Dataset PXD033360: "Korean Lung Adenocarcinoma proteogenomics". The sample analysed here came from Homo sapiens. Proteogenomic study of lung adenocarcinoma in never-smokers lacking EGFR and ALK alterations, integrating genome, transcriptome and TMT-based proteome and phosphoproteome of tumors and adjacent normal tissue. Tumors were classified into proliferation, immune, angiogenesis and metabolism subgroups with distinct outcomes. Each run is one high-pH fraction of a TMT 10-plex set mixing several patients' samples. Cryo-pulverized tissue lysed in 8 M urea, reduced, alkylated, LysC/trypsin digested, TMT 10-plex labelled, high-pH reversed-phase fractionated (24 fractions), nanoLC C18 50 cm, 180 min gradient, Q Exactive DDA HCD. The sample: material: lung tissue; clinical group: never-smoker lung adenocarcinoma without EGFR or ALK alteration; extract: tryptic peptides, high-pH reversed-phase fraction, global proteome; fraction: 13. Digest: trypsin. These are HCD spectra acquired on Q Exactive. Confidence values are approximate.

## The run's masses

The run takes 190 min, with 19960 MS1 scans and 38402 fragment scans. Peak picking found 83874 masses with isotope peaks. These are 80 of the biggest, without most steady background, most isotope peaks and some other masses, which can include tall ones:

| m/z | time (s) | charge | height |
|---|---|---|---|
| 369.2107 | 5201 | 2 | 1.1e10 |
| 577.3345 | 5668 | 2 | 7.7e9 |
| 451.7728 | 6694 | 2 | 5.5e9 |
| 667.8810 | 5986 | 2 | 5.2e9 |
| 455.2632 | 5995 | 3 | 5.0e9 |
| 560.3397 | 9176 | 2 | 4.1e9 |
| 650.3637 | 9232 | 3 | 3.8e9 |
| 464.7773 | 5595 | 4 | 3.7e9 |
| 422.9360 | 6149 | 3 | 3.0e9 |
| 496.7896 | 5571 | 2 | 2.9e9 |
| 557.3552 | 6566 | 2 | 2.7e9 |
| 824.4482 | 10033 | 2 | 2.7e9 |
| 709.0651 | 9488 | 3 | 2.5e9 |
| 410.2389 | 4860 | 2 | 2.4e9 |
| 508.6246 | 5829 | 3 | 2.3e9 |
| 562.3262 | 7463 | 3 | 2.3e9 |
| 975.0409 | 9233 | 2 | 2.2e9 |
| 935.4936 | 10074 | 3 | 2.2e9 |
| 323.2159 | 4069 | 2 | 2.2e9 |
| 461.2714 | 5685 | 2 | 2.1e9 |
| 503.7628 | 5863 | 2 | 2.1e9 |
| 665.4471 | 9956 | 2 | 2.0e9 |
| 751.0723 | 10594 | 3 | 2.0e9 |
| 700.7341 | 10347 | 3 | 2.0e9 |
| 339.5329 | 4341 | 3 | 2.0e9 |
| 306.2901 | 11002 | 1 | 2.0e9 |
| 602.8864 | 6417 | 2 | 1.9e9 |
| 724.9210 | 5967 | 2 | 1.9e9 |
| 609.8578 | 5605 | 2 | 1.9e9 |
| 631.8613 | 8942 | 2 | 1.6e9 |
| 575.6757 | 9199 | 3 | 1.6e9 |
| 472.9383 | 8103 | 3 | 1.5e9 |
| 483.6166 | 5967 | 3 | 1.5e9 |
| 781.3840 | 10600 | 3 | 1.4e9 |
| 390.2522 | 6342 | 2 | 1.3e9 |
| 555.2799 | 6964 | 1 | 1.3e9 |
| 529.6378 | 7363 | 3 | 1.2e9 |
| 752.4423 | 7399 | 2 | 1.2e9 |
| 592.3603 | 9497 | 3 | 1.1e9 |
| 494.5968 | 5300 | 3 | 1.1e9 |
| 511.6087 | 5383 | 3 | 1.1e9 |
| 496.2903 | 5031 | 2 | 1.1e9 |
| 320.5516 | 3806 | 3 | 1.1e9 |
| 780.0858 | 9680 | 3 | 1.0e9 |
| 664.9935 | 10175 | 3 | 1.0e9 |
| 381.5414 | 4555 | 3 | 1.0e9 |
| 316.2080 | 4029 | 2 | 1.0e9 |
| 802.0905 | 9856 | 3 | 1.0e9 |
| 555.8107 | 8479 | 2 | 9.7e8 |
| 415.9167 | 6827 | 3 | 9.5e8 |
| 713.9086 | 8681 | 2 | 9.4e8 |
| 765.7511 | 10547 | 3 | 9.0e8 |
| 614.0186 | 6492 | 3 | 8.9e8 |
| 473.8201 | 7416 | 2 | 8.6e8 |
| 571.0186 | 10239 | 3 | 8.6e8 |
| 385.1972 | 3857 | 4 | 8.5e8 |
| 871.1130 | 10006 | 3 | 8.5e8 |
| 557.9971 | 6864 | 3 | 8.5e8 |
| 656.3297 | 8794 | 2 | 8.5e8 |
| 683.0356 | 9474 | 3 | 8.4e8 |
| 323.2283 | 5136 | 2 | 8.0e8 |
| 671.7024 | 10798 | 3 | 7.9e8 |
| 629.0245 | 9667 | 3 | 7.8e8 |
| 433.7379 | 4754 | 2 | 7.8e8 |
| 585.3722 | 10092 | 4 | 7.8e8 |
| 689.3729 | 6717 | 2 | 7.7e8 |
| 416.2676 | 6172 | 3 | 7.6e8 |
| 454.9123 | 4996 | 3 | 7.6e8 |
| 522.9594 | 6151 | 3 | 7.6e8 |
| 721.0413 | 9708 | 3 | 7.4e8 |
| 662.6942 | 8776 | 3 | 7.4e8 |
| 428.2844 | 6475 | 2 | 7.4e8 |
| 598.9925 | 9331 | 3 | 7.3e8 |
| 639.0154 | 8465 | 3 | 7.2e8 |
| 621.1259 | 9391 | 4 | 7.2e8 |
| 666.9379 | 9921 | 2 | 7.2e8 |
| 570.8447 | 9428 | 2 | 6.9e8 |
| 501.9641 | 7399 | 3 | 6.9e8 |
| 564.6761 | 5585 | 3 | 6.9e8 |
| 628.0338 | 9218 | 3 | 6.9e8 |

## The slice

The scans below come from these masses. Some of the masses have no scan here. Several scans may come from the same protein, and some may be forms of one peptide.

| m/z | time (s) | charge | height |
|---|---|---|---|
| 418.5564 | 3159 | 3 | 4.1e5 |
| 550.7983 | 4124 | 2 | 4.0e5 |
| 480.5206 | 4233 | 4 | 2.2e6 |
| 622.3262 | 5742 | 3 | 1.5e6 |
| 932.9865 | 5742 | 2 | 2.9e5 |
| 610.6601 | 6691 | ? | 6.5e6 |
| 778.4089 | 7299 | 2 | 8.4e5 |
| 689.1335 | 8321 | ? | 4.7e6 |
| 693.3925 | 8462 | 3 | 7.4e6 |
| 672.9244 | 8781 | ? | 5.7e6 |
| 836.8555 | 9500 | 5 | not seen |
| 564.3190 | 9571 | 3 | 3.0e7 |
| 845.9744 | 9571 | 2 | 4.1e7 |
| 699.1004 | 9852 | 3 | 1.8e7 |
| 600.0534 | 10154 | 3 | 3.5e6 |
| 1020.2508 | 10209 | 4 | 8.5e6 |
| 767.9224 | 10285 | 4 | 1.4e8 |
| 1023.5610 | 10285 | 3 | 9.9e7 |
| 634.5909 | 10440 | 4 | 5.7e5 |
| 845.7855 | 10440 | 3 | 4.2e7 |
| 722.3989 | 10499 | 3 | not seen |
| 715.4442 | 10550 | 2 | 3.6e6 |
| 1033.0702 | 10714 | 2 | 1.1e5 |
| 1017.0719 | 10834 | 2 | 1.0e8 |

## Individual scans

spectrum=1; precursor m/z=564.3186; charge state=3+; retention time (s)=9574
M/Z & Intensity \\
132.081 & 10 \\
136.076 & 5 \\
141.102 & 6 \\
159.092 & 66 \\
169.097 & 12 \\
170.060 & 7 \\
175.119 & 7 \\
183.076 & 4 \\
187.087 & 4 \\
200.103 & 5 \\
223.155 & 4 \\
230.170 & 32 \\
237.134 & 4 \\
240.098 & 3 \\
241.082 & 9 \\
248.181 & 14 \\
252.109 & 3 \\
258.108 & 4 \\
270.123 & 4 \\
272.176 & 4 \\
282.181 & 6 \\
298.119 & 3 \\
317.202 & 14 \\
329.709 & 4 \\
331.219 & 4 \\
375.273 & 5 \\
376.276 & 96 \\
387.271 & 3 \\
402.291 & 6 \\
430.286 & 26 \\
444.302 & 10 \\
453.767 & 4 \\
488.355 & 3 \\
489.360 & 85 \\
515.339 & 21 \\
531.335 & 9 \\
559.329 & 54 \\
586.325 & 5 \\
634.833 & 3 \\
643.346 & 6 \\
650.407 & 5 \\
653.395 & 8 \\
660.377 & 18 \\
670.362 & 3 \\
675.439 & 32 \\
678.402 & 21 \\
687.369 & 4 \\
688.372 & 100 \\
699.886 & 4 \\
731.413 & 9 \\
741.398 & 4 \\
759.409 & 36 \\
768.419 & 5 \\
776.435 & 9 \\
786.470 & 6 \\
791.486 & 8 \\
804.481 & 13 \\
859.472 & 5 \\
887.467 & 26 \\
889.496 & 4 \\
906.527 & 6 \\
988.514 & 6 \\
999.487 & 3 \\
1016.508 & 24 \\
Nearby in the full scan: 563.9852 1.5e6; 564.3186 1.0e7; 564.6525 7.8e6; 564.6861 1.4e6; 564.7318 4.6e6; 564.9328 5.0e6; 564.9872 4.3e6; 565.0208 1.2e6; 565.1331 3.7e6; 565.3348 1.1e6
Sequence: [TMT6plex]-SLEEAQEWLK[TMT6plex] (prob. 99%)
Source protein: Ethylmalonyl-CoA decarboxylase (ECHDC1, Q9NTX5)
Peak identities:
- 688.372: b4
- 376.276: y1
- 489.360: y2
- 159.092: imm. W
- 559.329: b3
- 759.409: b5
- 230.170: tag ion
- 675.439: y3
- 887.467: b6
- 430.286: b2
- 1016.508: b7
- 660.377: a4
- 317.202: b1
- 804.481: y4
- 531.335: a3
- 731.413: a5
- 402.291: a2
- 988.514: a7
- 786.470: y4-H2O
- 200.103: AQ internal
- 859.472: a6
- 258.108: QE internal
- 741.398: b5-H2O
- 329.709: y3-NH3++
- 670.362: b4-H2O
- 240.098: QE-H2O internal
- 999.487: b7-NH3

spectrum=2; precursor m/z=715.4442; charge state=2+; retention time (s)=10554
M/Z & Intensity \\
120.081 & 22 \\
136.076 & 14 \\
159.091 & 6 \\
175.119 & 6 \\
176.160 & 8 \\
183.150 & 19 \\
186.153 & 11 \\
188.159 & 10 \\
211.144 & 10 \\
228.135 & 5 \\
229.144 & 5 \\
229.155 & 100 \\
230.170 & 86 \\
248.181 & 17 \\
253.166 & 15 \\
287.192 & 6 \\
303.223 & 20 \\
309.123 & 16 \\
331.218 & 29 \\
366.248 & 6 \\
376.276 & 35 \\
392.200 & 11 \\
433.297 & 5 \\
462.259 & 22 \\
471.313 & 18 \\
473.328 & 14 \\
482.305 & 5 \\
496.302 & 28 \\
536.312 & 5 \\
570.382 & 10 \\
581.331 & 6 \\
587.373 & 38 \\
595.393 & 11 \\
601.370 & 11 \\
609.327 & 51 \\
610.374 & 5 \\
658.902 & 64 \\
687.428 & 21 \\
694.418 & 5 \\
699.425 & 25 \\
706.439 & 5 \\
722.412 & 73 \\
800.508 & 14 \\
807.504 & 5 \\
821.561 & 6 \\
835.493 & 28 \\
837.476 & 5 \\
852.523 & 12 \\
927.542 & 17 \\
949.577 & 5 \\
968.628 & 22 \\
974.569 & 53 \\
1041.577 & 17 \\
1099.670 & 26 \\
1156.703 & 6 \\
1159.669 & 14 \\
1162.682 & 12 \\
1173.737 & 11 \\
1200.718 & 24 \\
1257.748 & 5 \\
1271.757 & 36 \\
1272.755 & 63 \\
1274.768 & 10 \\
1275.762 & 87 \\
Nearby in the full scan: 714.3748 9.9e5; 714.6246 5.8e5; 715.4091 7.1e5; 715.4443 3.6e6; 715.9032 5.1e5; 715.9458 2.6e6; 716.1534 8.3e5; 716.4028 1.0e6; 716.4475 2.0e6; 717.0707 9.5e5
Sequence: [TMT6plex]-TMFLLRPLPI (prob. 99%)
Source protein: Phosphatidylserine decarboxylase proenzyme, mitochondrial (PISD, Q9UG56)
Peak identities:
- 229.155: y2
- 230.170: tag ion
- 722.412: b4
- 974.569: b6-NH3
- 609.327: b3
- 331.218: b1
- 496.302: b6++
- 835.493: b5
- 1099.670: y9
- 462.259: b2
- 120.081: imm. F
- 968.628: y8
- 303.223: a1
- 595.393: y5
- 601.370: b8++
- 392.200: MFL internal
- 211.144: y2-H2O
- 821.561: y7
- 581.331: a3
- 706.439: precursor-H2O++
- 807.504: a5
- 694.418: a4
- 536.312: b7-NH3++

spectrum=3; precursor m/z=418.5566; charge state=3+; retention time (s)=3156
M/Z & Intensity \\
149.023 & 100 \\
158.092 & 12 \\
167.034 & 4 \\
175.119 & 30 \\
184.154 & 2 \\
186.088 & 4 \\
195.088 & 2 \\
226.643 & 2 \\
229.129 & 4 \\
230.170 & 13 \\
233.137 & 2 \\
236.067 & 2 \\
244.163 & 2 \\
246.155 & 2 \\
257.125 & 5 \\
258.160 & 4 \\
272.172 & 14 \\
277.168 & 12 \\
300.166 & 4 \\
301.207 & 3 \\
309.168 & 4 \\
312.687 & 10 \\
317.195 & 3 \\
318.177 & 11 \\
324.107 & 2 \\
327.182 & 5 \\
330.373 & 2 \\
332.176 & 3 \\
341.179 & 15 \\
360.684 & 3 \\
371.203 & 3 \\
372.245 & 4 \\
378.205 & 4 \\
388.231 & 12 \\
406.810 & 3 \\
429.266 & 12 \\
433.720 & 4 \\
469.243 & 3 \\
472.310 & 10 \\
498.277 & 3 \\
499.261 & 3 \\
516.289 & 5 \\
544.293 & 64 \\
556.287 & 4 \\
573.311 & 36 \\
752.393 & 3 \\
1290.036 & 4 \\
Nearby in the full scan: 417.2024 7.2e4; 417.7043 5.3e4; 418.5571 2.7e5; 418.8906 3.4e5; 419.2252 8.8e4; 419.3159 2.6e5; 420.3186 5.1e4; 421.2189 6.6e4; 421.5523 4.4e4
Sequence: [TMT6plex]-AAGDHGQAAAR (prob. 99%)
Source protein: Testis-specific Y-encoded-like protein 5 (TSPYL5, Q86VY4)
Peak identities:
- 544.293: b4
- 573.311: y6
- 175.119: y1
- 341.179: b5++
- 230.170: tag ion
- 388.231: y4
- 158.092: y1-NH3
- 429.266: b3
- 257.125: GQA internal
- 516.289: y5
- 186.088: GQ internal
- 300.166: y3-NH3
- 229.129: y2-NH3
- 433.720: b7++
- 556.287: y6-NH3
- 372.245: b2
- 360.684: b6-H2O++
- 317.195: y3
- 301.207: b1
- 332.176: b5-H2O++
- 499.261: y5-NH3
- 469.243: b8++
- 371.203: y4-NH3
- 246.155: y2
- 195.088: HG internal

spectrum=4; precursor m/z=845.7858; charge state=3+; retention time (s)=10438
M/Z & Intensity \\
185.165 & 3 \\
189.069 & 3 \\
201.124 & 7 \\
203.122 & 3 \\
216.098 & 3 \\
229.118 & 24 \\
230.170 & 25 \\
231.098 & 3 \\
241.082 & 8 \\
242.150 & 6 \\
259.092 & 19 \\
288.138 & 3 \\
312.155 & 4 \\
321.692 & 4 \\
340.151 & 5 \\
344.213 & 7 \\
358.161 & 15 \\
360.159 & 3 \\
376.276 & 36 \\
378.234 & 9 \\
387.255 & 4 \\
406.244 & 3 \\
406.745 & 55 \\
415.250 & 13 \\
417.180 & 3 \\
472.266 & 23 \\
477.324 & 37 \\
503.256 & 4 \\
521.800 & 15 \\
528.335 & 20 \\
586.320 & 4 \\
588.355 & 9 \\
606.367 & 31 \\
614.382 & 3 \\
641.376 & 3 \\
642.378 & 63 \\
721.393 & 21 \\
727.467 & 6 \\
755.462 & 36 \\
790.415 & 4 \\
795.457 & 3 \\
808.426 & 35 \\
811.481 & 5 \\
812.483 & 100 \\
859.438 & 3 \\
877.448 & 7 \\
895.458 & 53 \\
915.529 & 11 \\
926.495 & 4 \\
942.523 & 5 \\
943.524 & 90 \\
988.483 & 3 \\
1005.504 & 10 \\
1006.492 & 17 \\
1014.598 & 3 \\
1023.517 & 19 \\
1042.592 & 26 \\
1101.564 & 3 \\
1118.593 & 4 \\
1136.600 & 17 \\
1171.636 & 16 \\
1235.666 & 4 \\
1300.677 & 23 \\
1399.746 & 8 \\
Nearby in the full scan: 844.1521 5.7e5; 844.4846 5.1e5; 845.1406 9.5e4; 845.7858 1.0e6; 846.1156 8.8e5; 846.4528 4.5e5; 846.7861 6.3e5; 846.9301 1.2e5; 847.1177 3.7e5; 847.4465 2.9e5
Sequence: [TMT6plex]-NALNIGMVEEVLQSSDETK[TMT6plex] (prob. 99%)
Source protein: Ethylmalonyl-CoA decarboxylase (ECHDC1, Q9NTX5)
Peak identities:
- 812.483: b6
- 943.524: b7
- 642.378: b4
- 895.458: y6
- 477.324: y2
- 755.462: b5
- 376.276: y1
- 808.426: y5
- 606.367: y3
- 1042.592: b8
- 230.170: tag ion
- 229.118: VE internal
- 1300.677: b10
- 721.393: y4
- 528.335: b3
- 259.092: EE internal
- 1023.517: y7
- 1136.600: y8
- 1006.492: y7-NH3
- 1171.636: b9
- 358.161: VEE internal
- 415.250: b2
- 915.529: a7
- 1005.504: y7-H2O
- 588.355: y3-H2O
- 241.082: EE-H2O internal
- 1399.746: b11
- 877.448: y6-H2O
- 201.124: VE-CO internal
- 344.213: b1
- 727.467: a5
- 242.150: LQ internal
- 340.151: VEE-H2O internal
- 926.495: b7-NH3
- 387.255: a2
- 503.256: y7-H2O++
- 790.415: y5-H2O
- 1235.666: y9
- 1118.593: y8-H2O
- 417.180: GMVE internal
- 189.069: GM internal
- 795.457: b6-NH3
- 231.098: ET internal
- 216.098: QS internal
- 288.138: GMV internal
- 614.382: a4
- 1014.598: a8
- 360.159: MVE internal

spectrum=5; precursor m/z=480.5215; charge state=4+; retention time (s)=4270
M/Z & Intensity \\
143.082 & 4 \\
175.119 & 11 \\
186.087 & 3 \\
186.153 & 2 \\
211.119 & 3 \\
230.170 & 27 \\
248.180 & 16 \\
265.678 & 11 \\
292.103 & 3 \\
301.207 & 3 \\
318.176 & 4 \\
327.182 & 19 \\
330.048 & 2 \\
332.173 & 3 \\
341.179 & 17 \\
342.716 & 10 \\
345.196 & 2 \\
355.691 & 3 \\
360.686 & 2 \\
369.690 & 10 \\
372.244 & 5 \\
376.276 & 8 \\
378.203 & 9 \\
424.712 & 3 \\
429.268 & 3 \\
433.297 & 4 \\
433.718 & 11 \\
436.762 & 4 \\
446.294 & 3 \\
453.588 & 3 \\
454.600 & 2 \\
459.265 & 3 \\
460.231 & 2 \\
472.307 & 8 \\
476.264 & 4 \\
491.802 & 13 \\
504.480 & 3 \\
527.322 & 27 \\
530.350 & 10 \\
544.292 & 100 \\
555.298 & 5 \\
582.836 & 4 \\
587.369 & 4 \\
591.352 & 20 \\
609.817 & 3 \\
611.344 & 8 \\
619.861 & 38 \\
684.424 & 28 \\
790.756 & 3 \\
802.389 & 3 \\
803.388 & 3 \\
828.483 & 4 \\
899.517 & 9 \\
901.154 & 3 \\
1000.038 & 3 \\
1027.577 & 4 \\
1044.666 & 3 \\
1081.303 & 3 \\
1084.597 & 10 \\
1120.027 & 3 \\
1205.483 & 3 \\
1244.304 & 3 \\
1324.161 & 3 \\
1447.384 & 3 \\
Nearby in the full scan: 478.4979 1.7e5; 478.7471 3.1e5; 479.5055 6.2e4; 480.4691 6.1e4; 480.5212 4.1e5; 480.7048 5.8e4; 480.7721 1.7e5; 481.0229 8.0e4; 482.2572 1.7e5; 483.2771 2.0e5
Compared with scan 3, the neutral mass is about 665.41 Da heavier. Recurring here: that scan's b1, b2, b3, b4, b5++ and b7++.
Sequence: [TMT6plex]-AAGDHGQAAARPGPGK[TMT6plex] (prob. 99%)
Source protein: Testis-specific Y-encoded-like protein 5 (TSPYL5, Q86VY4)
Peak identities:
- 544.292: b4
- 619.861: y11++
- 684.424: y5
- 230.170: tag ion
- 527.322: y9++
- 591.352: y10++
- 341.179: b5++
- 491.802: y8++
- 433.718: b7++
- 265.678: y3++
- 342.716: y5++
- 369.690: b6++
- 530.350: y3
- 376.276: y1
- 611.344: y11-NH3++
- 372.244: b2
- 476.264: precursor-NH3++++
- 433.297: y2
- 587.369: y4
- 582.836: y10-NH3++
- 143.082: AA internal
- 332.173: b5-H2O++
- 186.087: GQ internal
- 301.207: b1
- 459.265: y12+++
- 429.268: b3
- 424.712: b7-H2O++
- 609.817: b11-NH3++
- 460.231: b8-H2O++
- 360.686: b6-H2O++

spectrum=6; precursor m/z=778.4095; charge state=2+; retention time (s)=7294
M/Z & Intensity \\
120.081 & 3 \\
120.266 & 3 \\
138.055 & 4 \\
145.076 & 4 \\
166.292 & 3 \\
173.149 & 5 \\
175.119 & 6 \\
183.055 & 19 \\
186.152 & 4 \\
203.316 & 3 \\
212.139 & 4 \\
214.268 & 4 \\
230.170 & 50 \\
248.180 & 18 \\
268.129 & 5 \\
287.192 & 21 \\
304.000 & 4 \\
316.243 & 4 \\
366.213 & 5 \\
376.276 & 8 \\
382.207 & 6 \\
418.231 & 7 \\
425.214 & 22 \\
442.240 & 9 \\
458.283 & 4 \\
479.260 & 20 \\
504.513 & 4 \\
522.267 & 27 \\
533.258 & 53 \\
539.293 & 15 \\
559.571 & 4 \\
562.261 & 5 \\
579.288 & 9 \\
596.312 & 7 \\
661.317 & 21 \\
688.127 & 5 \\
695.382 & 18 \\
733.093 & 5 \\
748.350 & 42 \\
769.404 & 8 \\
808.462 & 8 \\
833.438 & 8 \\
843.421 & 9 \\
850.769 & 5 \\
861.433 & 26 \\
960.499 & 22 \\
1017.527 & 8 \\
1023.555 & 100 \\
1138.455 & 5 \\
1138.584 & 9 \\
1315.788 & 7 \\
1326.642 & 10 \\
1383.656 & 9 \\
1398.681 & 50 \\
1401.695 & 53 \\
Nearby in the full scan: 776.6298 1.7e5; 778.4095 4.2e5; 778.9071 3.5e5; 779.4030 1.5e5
Sequence: [TMT6plex]-GMDGASIVGPP[Oxidation]GPR (prob. 70%)
Source protein: Collagen alpha-1(XV) chain (COL15A1, P39059), if the peptide is right
Peak identities:
- 1023.555: y11
- 533.258: b3
- 230.170: tag ion
- 748.350: b6
- 522.267: y5-NH3
- 861.433: b7
- 960.499: b8
- 425.214: y4-NH3
- 661.317: b5
- 287.192: b1
- 695.382: y7
- 539.293: y5
- 843.421: b7-H2O
- 1138.584: y12
- 579.288: y6-NH3
- 442.240: y4
- 833.438: a7
- 808.462: y8
- 1017.527: b9
- 769.404: precursor-H2O++
- 418.231: b2
- 596.312: y6
- 175.119: y1
- 268.129: GPP[Oxidation] internal

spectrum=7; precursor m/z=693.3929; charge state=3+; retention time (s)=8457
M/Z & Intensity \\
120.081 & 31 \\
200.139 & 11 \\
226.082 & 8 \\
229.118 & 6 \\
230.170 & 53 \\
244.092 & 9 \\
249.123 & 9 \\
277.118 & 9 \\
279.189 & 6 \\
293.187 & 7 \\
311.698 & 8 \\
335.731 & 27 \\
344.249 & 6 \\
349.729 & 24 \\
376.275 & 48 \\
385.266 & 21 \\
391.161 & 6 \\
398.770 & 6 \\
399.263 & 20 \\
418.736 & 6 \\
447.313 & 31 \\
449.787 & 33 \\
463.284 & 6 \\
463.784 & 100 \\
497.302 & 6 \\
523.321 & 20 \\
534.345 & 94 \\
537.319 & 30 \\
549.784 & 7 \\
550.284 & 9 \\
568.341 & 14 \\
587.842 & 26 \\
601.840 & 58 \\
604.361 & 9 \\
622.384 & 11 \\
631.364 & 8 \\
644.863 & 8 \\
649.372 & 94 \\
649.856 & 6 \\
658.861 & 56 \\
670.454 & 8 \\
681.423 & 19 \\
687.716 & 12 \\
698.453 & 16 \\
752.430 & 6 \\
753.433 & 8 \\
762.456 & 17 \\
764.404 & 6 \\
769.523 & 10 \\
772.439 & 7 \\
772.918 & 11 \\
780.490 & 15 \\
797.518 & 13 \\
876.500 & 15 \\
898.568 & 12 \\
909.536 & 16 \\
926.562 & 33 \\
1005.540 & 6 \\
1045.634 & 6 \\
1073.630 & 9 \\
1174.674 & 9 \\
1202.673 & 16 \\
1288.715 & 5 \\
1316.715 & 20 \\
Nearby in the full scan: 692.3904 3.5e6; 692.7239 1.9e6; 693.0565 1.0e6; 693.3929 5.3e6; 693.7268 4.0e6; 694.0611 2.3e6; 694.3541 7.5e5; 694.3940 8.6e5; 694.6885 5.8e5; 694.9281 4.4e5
Sequence: [TMT6plex]-RQALVEFENIDSAK[TMT6plex] (prob. 99%)
Source protein: Heterogeneous nuclear ribonucleoprotein L-like (HNRNPLL, Q8WVV9)
Peak identities:
- 463.784: b6++
- 649.372: y4
- 534.345: y3
- 601.840: b8++
- 658.861: b9++
- 230.170: tag ion
- 376.275: y1
- 926.562: b6
- 120.081: imm. F
- 447.313: y2
- 537.319: b7++
- 349.729: b4++
- 399.263: b5++
- 1316.715: b9
- 681.423: b4-NH3
- 762.456: y5
- 698.453: b4
- 909.536: b6-NH3
- 1202.673: b8
- 780.490: b5-NH3
- 876.500: y6
- 568.341: b3-NH3
- 797.518: b5
- 898.568: a6
- 687.716: precursor-NH3+++
- 772.918: b11++
- 769.523: a5
- 1073.630: b7
- 249.123: EF-CO internal
- 1174.674: a8
- 244.092: EN internal
- 277.118: EF internal
- 631.364: y4-H2O
- 226.082: EN-H2O internal
- 670.454: a4
- 293.187: b3++
- 764.404: b11-NH3++
- 649.856: b9-H2O++
- 229.118: VE internal
- 391.161: FEN internal
- 1005.540: y7
- 497.302: b2-NH3
- 1045.634: a7
- 1288.715: a9

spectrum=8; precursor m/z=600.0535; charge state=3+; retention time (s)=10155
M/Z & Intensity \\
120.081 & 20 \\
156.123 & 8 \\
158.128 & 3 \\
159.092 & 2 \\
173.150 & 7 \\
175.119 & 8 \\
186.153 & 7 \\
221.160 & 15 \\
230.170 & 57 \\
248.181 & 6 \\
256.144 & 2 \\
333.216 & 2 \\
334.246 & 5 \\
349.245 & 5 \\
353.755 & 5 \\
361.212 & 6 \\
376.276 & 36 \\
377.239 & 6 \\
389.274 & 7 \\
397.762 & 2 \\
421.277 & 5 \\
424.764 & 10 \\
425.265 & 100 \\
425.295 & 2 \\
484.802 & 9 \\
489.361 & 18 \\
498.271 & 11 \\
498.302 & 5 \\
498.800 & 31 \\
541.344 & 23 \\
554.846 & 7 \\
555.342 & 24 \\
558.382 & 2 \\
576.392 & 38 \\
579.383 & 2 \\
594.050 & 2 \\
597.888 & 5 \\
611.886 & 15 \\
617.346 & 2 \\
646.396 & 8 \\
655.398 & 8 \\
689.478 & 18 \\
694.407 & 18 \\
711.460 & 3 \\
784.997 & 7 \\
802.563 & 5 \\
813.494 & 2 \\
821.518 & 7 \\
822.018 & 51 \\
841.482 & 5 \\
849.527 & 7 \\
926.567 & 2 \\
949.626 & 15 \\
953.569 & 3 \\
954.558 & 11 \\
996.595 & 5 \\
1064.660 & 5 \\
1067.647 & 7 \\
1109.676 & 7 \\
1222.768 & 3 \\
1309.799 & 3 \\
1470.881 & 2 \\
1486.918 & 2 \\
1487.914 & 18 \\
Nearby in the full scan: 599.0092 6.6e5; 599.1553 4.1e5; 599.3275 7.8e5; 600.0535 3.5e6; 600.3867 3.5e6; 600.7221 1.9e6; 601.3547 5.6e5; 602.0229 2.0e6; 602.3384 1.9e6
Sequence: [TMT6plex]-FK[TMT6plex]DFLLSLK[TMT6plex] (prob. 99%)
Source protein: Kinectin (KTN1, Q86UP2)
Peak identities:
- 425.265: b3++
- 230.170: tag ion
- 576.392: y3
- 376.276: y1
- 498.800: b4++
- 555.342: b5++
- 120.081: imm. F
- 489.361: y2
- 689.478: y4
- 611.886: b6++
- 949.626: y6
- 655.398: b7++
- 646.396: b7-H2O++
- 849.527: b3
- 1109.676: b5
- 377.239: b1
- 802.563: y5
- 996.595: b4
- 1064.660: y7
- 349.245: a1
- 1222.768: b6
- 711.460: y8++
- 1309.799: b7
- 558.382: y3-H2O
- 594.050: precursor-H2O+++

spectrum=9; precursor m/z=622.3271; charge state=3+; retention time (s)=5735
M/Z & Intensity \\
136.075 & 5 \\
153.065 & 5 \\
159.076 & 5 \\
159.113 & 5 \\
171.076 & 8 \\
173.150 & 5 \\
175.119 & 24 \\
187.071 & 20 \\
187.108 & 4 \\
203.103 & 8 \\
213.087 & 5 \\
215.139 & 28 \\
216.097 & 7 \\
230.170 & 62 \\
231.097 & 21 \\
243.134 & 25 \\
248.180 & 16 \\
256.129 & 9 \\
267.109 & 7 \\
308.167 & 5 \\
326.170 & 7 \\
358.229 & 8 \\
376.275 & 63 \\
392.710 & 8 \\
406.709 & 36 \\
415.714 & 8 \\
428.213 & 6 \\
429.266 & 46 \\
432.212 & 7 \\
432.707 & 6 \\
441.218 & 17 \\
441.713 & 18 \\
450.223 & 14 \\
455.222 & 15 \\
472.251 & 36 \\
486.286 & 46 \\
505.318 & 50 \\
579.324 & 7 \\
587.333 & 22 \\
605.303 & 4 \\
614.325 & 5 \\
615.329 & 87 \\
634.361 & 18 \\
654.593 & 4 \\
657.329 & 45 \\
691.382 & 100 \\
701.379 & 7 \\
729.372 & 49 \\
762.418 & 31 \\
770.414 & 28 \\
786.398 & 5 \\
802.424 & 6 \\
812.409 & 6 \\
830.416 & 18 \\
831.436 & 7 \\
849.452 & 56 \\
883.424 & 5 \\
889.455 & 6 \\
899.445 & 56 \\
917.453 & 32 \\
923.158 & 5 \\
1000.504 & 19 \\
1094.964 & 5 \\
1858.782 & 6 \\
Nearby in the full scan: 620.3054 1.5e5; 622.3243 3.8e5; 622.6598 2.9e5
Sequence: [TMT6plex]-GAAGENTSVSAGEEK[TMT6plex] (prob. 99%)
Source protein: Testis-specific Y-encoded-like protein 5 (TSPYL5, Q86VY4)
Peak identities:
- 691.382: y4
- 615.329: b5
- 376.275: y1
- 230.170: tag ion
- 849.452: y6
- 899.445: b8-H2O
- 505.318: y2
- 729.372: b6
- 486.286: b4
- 429.266: b3
- 917.453: b8
- 762.418: y5
- 587.333: a5
- 187.071: GE internal
- 634.361: y3
- 830.416: b7
- 358.229: b2
- 216.097: NT internal
- 831.436: y6-H2O
- 701.379: a6
- 889.455: a8
- 802.424: a7
- 812.409: b7-H2O
- 159.076: SA internal
- 159.113: SV-CO internal
- 187.108: SV internal

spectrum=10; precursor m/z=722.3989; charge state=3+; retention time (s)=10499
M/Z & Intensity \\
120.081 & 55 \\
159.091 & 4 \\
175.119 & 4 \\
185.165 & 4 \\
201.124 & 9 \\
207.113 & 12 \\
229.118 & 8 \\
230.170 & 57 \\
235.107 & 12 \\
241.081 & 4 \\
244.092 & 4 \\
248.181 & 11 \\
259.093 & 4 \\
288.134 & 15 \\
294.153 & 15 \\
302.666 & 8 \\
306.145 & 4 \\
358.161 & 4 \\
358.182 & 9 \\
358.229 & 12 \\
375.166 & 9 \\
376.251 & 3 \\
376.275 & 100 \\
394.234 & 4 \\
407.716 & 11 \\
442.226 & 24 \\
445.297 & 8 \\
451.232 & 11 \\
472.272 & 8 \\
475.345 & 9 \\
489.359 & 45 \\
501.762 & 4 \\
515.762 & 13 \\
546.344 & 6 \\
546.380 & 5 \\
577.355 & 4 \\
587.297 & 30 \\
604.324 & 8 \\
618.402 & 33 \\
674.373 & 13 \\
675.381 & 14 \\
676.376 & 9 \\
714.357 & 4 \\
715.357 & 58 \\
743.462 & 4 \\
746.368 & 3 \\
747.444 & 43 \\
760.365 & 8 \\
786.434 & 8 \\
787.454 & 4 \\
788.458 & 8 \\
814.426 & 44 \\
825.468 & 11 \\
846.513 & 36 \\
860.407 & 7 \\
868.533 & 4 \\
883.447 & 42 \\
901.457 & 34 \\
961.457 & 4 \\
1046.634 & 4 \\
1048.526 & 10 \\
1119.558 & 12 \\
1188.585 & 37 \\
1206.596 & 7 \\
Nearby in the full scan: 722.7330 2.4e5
Sequence: [TMT6plex]-QNDQVSFASLVEELK[TMT6plex] (prob. 99%)
Source protein: Kinectin (KTN1, Q86UP2)
Peak identities:
- 376.275: y1
- 715.357: b4
- 230.170: tag ion
- 120.081: imm. F
- 489.359: y2
- 814.426: b5
- 747.444: y4
- 883.447: b6-H2O
- 1188.585: b9-H2O
- 846.513: y5
- 901.457: b6
- 618.402: y3
- 587.297: b3
- 288.134: SFA-H2O internal
- 235.107: SF internal
- 358.229: b1
- 1119.558: b8
- 207.113: SF-CO internal
- 1048.526: b7
- 201.124: SL internal
- 786.434: a5
- 472.272: b2
- 229.118: VE internal
- 1206.596: b9
- 1046.634: y7
- 259.093: EE internal
- 358.161: VEE internal
- 244.092: DQ internal
- 306.145: SFA internal
- 241.081: EE-H2O internal

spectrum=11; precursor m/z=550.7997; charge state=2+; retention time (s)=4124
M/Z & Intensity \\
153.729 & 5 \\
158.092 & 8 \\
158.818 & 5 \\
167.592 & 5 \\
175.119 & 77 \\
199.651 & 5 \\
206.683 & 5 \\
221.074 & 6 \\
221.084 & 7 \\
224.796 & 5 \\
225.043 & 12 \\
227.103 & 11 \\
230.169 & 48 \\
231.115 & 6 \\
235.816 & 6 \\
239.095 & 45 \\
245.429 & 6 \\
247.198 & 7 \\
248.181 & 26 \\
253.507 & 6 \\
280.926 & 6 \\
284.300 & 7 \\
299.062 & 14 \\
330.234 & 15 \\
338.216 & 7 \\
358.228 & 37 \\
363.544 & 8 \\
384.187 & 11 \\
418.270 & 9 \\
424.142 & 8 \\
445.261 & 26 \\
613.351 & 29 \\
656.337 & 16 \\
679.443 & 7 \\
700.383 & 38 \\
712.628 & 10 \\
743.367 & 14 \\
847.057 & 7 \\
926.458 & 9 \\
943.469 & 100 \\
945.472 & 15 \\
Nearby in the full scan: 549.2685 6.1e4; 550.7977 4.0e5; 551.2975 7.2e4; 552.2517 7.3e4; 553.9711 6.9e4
Sequence: [TMT6plex]-QSPASPER (prob. 80%)
Source protein: Keratin, type I cytoskeletal 13 (KRT13, P13646) (or a close relative), a common contaminant, if the peptide is right
Peak identities:
- 175.119: y1
- 230.169: tag ion
- 700.383: b5
- 358.228: b1
- 613.351: b4
- 445.261: b2
- 656.337: y6
- 330.234: a1
- 743.367: y7
- 384.187: y3-NH3
- 158.092: y1-NH3

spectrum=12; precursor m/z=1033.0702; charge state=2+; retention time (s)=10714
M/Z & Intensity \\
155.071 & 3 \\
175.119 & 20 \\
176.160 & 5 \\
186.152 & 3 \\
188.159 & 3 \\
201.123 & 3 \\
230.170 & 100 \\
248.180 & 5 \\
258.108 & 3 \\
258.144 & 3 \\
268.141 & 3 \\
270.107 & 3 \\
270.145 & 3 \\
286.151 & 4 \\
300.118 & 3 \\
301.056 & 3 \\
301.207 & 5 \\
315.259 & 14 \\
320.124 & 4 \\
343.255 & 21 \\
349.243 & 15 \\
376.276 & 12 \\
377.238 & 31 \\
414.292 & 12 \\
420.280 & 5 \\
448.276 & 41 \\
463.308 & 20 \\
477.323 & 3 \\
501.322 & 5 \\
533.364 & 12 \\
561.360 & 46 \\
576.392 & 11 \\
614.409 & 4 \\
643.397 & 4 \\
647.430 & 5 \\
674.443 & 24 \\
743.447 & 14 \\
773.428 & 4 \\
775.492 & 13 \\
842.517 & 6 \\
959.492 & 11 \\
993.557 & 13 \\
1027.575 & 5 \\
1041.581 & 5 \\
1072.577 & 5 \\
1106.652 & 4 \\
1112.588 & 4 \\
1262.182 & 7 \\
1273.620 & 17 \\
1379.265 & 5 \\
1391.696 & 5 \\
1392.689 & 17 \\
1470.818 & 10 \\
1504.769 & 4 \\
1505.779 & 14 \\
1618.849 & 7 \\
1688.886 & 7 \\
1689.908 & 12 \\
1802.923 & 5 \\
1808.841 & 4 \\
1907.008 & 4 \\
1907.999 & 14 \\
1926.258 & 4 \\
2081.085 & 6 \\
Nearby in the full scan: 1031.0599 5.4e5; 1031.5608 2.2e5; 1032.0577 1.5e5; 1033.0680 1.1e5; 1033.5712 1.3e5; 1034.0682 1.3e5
Sequence: [TMT6plex]-FALITW[Dioxidation]IGENVSGLQR (prob. 90%)
Source protein: Coactosin-like protein (COTL1, Q14019)
Peak identities:
- 230.170: tag ion
- 561.360: b3
- 448.276: b2
- 377.238: b1
- 674.443: b4
- 175.119: y1
- 1273.620: y11-NH3
- 349.243: a1
- 993.557: b6
- 775.492: b5
- 533.364: a3
- 959.492: y9
- 1688.886: y15
- 1072.577: y10
- 1391.696: y12
- 420.280: a2
- 773.428: y7
- 320.124: TW[Dioxidation] internal
- 1106.652: b7
- 1504.769: y13
- 286.151: y2-NH3
- 258.144: SGL internal

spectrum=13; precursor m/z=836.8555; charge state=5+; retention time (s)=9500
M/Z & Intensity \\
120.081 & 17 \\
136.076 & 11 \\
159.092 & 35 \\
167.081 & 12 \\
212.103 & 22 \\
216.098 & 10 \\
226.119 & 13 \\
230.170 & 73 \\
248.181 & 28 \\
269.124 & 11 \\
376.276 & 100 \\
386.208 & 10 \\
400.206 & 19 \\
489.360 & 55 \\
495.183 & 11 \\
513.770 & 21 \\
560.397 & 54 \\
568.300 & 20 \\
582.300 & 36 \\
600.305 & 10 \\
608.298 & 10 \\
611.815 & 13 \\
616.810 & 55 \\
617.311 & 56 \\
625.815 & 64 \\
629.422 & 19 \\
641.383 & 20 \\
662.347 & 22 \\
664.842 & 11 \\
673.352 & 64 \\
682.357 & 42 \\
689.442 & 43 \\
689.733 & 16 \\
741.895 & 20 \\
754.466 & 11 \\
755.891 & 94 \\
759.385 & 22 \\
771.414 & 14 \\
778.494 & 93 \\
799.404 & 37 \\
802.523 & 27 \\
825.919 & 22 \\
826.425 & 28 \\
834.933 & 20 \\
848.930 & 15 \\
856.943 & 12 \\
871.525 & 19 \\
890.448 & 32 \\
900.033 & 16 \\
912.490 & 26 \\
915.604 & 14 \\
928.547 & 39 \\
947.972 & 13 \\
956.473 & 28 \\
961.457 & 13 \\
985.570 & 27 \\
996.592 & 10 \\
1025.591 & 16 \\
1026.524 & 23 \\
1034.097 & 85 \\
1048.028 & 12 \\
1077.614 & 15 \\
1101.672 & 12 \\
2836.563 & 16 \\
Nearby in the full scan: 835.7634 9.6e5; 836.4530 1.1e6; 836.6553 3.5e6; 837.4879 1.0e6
Sequence: [TMT6plex]-FNGGGHINHSIFWTNLSPNGGGEPK[TMT6plex]GELLEAIK[TMT6plex] as its M+2 isotope (prob. 99%)
Source protein: Superoxide dismutase [Mn], mitochondrial (SOD2, P04179)
Peak identities:
- 376.276: y1
- 755.891: b12++
- 778.494: y10++
- 1034.097: y16++
- 230.170: tag ion
- 673.352: b11-H2O++
- 625.815: b10++
- 617.311: b10-H2O++ isotope
- 489.360: y2
- 616.810: b10-H2O++
- 560.397: y3
- 689.442: y4
- 682.357: b11++
- 928.547: y14++
- 799.404: b6
- 582.300: b9++
- 159.092: imm. W
- 890.448: b14-H2O++
- 956.473: b15++
- 985.570: y15++
- 802.523: y5
- 912.490: b7
- 1026.524: b8
- 212.103: PN internal
- 662.347: b5
- 513.770: b8++
- 641.383: GEPK[TMT6plex] internal
- 400.206: b6++
- 871.525: y12++
- 120.081: imm. F
- 1025.591: y16-NH3++
- 900.033: y13++
- 689.733: y16+++
- 848.930: b13++
- 1077.614: y17++
- 771.414: a6
- 915.604: y6
- 1048.028: b17-NH3++
- 1101.672: y8
- 754.466: PK[TMT6plex]GEL internal
- 269.124: PNG internal
- 216.098: TN internal

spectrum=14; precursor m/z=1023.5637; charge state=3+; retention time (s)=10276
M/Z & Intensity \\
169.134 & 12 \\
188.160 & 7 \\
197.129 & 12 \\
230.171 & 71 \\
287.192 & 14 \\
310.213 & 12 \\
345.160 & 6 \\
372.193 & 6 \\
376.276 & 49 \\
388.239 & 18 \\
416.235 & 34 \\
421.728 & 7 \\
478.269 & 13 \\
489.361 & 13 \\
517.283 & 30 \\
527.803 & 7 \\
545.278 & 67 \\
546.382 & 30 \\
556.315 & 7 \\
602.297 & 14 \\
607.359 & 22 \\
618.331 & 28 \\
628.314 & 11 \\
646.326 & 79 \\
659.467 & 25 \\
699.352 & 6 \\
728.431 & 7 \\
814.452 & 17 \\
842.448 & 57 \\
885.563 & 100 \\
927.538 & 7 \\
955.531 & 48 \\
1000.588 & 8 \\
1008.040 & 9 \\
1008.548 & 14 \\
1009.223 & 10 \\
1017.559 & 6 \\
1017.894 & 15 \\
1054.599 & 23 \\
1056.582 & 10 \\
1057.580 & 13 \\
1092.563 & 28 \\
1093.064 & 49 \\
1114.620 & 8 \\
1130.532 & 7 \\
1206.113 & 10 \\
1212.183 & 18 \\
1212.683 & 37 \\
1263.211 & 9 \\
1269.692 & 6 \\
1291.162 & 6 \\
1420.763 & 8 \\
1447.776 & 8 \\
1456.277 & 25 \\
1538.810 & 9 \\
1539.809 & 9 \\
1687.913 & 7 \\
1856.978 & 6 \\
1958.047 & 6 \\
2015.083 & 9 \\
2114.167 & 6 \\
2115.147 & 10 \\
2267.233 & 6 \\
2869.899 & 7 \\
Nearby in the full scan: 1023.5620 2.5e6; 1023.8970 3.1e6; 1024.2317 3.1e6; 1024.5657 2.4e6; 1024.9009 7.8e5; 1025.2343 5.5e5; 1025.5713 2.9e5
Sequence: [TMT6plex]-GEETPVIVGSALC[Carbamidomethyl]ALEGRDPELGLK[TMT6plex] (prob. 99%)
Source protein: Elongation factor Tu, mitochondrial (TUFM, P49411)
Peak identities:
- 885.563: y6
- 646.326: b4
- 230.171: tag ion
- 545.278: b3
- 842.448: b6
- 1093.064: b19++ isotope
- 376.276: y1
- 955.531: b7
- 1212.683: y21++ isotope
- 416.235: b2
- 546.382: y3
- 517.283: a3
- 618.331: a4
- 1092.563: b19++
- 659.467: y4
- 1054.599: b8
- 607.359: y9++
- 388.239: a2
- 1212.183: y21++
- 814.452: a6
- 1017.894: precursor-NH3+++
- 287.192: b1
- 1008.548: y17++ isotope
- 1057.580: y18++
- 489.361: y2
- 197.129: PV internal
- 310.213: PVI internal
- 169.134: PV-CO internal
- 628.314: b4-H2O
- 1008.040: y17++
- 2015.083: y17
- 1000.588: y7
- 728.431: y11++
- 927.538: a7
- 2114.167: y18
- 345.160: ALC[Carbamidomethyl] internal
- 1269.692: b11
- 1958.047: y16
- 1017.559: precursor-H2O+++

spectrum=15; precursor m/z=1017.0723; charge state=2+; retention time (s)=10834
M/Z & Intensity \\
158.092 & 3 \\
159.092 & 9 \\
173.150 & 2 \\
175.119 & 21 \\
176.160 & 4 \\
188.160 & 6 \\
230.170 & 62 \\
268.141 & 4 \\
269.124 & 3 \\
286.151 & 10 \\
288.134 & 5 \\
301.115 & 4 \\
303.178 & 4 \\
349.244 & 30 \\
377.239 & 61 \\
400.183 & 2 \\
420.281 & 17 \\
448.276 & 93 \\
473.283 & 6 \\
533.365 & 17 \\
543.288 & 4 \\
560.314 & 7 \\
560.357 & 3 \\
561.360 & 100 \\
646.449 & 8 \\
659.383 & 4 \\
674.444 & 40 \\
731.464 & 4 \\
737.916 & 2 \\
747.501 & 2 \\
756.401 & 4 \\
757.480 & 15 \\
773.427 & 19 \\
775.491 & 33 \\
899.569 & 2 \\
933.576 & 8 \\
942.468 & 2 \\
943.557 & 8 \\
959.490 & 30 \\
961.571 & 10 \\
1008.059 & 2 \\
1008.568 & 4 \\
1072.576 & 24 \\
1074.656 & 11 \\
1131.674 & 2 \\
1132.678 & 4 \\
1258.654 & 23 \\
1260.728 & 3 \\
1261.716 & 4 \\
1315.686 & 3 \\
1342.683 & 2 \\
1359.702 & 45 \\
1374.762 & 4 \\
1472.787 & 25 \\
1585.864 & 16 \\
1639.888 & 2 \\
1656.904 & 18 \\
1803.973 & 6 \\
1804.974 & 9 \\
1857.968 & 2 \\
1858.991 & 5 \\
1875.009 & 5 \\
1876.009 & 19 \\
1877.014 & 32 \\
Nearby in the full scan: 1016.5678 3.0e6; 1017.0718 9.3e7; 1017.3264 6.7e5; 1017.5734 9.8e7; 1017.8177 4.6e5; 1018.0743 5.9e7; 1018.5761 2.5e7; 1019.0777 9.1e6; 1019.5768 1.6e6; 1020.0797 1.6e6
Against scan 12, this peptide measures about 32.00 Da lighter. Recurring here: that scan's b2, b3, b4, b5, y1, y7, y9 and y10. Shifted by that mass: that scan's b6 to 961.571, b7 to 1074.656, y12 to 1359.702, y13 to 1472.787, y15 to 1656.904.
Sequence: [TMT6plex]-FALITWIGENVSGLQR (prob. 99%)
Source protein: Coactosin-like protein (COTL1, Q14019)
Peak identities:
- 561.360: b3
- 448.276: b2
- 230.170: tag ion
- 377.239: b1
- 1359.702: y12
- 674.444: b4
- 775.491: b5
- 349.244: a1
- 959.490: y9
- 1472.787: y13
- 1072.576: y10
- 1258.654: y11
- 175.119: y1
- 773.427: y7
- 1656.904: y15
- 420.281: a2
- 533.365: a3
- 1585.864: y14
- 757.480: b5-H2O
- 1074.656: b7
- 961.571: b6
- 286.151: y2-NH3
- 159.092: imm. W
- 933.576: a6
- 943.557: b6-H2O
- 646.449: a4
- 560.314: y5
- 473.283: y4
- 288.134: TW internal
- 1008.568: precursor-NH3++
- 303.178: y2
- 659.383: y6
- 1374.762: b10
- 756.401: y7-NH3
- 543.288: y5-NH3
- 301.115: GEN internal
- 1260.728: b9
- 158.092: y1-NH3
- 400.183: GENV internal
- 747.501: a5
- 942.468: y9-NH3
- 1008.059: precursor-H2O++
- 1131.674: b8
- 1639.888: y15-NH3
- 1342.683: y12-NH3

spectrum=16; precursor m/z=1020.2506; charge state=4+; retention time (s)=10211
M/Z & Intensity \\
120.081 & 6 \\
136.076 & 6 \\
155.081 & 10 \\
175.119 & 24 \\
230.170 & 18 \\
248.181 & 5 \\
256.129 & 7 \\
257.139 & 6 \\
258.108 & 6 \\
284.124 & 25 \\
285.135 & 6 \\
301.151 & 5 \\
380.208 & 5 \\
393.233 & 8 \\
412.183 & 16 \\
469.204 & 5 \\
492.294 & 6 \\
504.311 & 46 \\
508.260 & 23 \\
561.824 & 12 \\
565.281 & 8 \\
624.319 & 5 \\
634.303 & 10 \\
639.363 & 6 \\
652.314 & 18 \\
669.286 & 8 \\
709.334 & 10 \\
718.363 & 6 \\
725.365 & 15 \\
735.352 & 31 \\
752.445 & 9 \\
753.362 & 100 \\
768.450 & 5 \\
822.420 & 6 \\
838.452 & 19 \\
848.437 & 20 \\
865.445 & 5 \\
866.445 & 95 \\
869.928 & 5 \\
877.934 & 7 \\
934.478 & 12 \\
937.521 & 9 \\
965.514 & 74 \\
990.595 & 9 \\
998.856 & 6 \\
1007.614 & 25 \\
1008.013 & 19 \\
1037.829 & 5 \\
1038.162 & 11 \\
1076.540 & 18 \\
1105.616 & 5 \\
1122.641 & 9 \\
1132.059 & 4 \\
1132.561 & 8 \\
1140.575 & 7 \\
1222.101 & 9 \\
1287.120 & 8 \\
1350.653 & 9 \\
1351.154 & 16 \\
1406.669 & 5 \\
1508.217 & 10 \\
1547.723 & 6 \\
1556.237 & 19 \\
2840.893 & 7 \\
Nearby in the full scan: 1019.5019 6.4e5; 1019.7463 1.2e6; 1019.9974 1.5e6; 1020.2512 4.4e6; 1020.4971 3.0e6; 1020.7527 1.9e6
Sequence: [TMT6plex]-YDGSTIVPGEQGAEYQHFIQQC[Carbamidomethyl]TDDVRLFAFVR as its M+2 isotope (prob. 98%)
Source protein: Coactosin-like protein (COTL1, Q14019)
Peak identities:
- 753.362: b5
- 866.445: b6
- 965.514: b7
- 504.311: y8++
- 735.352: b5-H2O
- 284.124: PGE internal
- 1007.614: y8
- 175.119: y1
- 508.260: b2
- 848.437: b6-H2O
- 1556.237: y26++
- 1008.013: y16++
- 838.452: a6
- 1076.540: y17++
- 652.314: b4
- 230.170: tag ion
- 412.183: PGEQ internal
- 1351.154: y22++ isotope
- 725.365: a5
- 934.478: y15++
- 561.824: y9++
- 1038.162: y26+++ isotope
- 634.303: b4-H2O
- 155.081: PG internal
- 1122.641: y9
- 1222.101: y19++
- 752.445: y6
- 990.595: y8-NH3
- 1350.653: y22++
- 937.521: a7
- 1132.561: y18-NH3++ isotope
- 393.233: b1
- 565.281: b3
- 877.934: y14++
- 1140.575: y18++
- 120.081: imm. F
- 492.294: y4
- 1547.723: y26-NH3++
- 258.108: EQ internal
- 285.135: HF internal
- 136.076: imm. Y
- 639.363: y5
- 257.139: HF-CO internal
- 624.319: a4
- 1037.829: y26+++
- 1105.616: y9-NH3
- 469.204: PGEQG internal
- 1132.059: y18-NH3++

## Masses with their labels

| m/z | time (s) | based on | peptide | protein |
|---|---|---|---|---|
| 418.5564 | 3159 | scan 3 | [TMT6plex]-AAGDHGQAAAR | TSPYL5 |
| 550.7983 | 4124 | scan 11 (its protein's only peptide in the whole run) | [TMT6plex]-QSPASPER (uncertain) | KRT13 (or a close relative), a contaminant, if the peptide is right (rests on one peptide) |
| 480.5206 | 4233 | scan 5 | [TMT6plex]-AAGDHGQAAARPGPGK[TMT6plex] | TSPYL5 |
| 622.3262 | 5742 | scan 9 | [TMT6plex]-GAAGENTSVSAGEEK[TMT6plex] | TSPYL5 |
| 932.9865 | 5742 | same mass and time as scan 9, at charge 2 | [TMT6plex]-GAAGENTSVSAGEEK[TMT6plex] | TSPYL5 |
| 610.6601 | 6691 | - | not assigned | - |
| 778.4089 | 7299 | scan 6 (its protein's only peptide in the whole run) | [TMT6plex]-GMDGASIVGPP[Oxidation]GPR (uncertain) | COL15A1, if the peptide is right (rests on one peptide) |
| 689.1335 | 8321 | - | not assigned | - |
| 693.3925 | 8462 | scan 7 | [TMT6plex]-RQALVEFENIDSAK[TMT6plex] | HNRNPLL |
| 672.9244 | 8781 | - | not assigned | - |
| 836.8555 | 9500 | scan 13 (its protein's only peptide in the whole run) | [TMT6plex]-FNGGGHINHSIFWTNLSPNGGGEPK[TMT6plex]GELLEAIK[TMT6plex] as its M+2 isotope | SOD2 (rests on one peptide) |
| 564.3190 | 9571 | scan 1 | [TMT6plex]-SLEEAQEWLK[TMT6plex] | ECHDC1 |
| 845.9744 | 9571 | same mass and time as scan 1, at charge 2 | [TMT6plex]-SLEEAQEWLK[TMT6plex] | ECHDC1 |
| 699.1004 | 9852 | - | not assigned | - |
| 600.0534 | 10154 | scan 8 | [TMT6plex]-FK[TMT6plex]DFLLSLK[TMT6plex] | KTN1 |
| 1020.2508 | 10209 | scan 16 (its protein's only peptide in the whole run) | [TMT6plex]-YDGSTIVPGEQGAEYQHFIQQC[Carbamidomethyl]TDDVRLFAFVR as its M+2 isotope | COTL1 (rests on one peptide) |
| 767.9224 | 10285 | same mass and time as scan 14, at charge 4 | [TMT6plex]-GEETPVIVGSALC[Carbamidomethyl]ALEGRDPELGLK[TMT6plex] | TUFM |
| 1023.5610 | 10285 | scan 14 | [TMT6plex]-GEETPVIVGSALC[Carbamidomethyl]ALEGRDPELGLK[TMT6plex] | TUFM |
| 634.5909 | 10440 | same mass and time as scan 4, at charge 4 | [TMT6plex]-NALNIGMVEEVLQSSDETK[TMT6plex] | ECHDC1 |
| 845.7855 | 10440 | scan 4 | [TMT6plex]-NALNIGMVEEVLQSSDETK[TMT6plex] | ECHDC1 |
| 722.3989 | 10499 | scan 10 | [TMT6plex]-QNDQVSFASLVEELK[TMT6plex] | KTN1 |
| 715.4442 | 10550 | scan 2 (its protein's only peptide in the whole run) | [TMT6plex]-TMFLLRPLPI | PISD (rests on one peptide) |
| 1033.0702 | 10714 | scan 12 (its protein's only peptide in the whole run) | [TMT6plex]-FALITW[Dioxidation]IGENVSGLQR | COTL1 (rests on one peptide) |
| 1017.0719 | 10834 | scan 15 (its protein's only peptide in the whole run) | [TMT6plex]-FALITWIGENVSGLQR | COTL1 (rests on one peptide) |

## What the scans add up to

- Scans 1 and 4: 2 peptides of Ethylmalonyl-CoA decarboxylase (ECHDC1, Q9NTX5). These scans cover residues 222-250 of its 307 residues.
- Scans 3, 5 and 9: 3 peptides of Testis-specific Y-encoded-like protein 5 (TSPYL5, Q86VY4). These scans cover residues 93-108 and 171-185 of its 417 residues.
- Scans 8 and 10: 2 peptides of Kinectin (KTN1, Q86UP2). These scans cover residues 284-292 and 786-800 of its 1357 residues.
- Scans 12, 15 and 16: 2 peptides of Coactosin-like protein (COTL1, Q14019). These scans cover residues 31-63 and 76-91 of its 142 residues.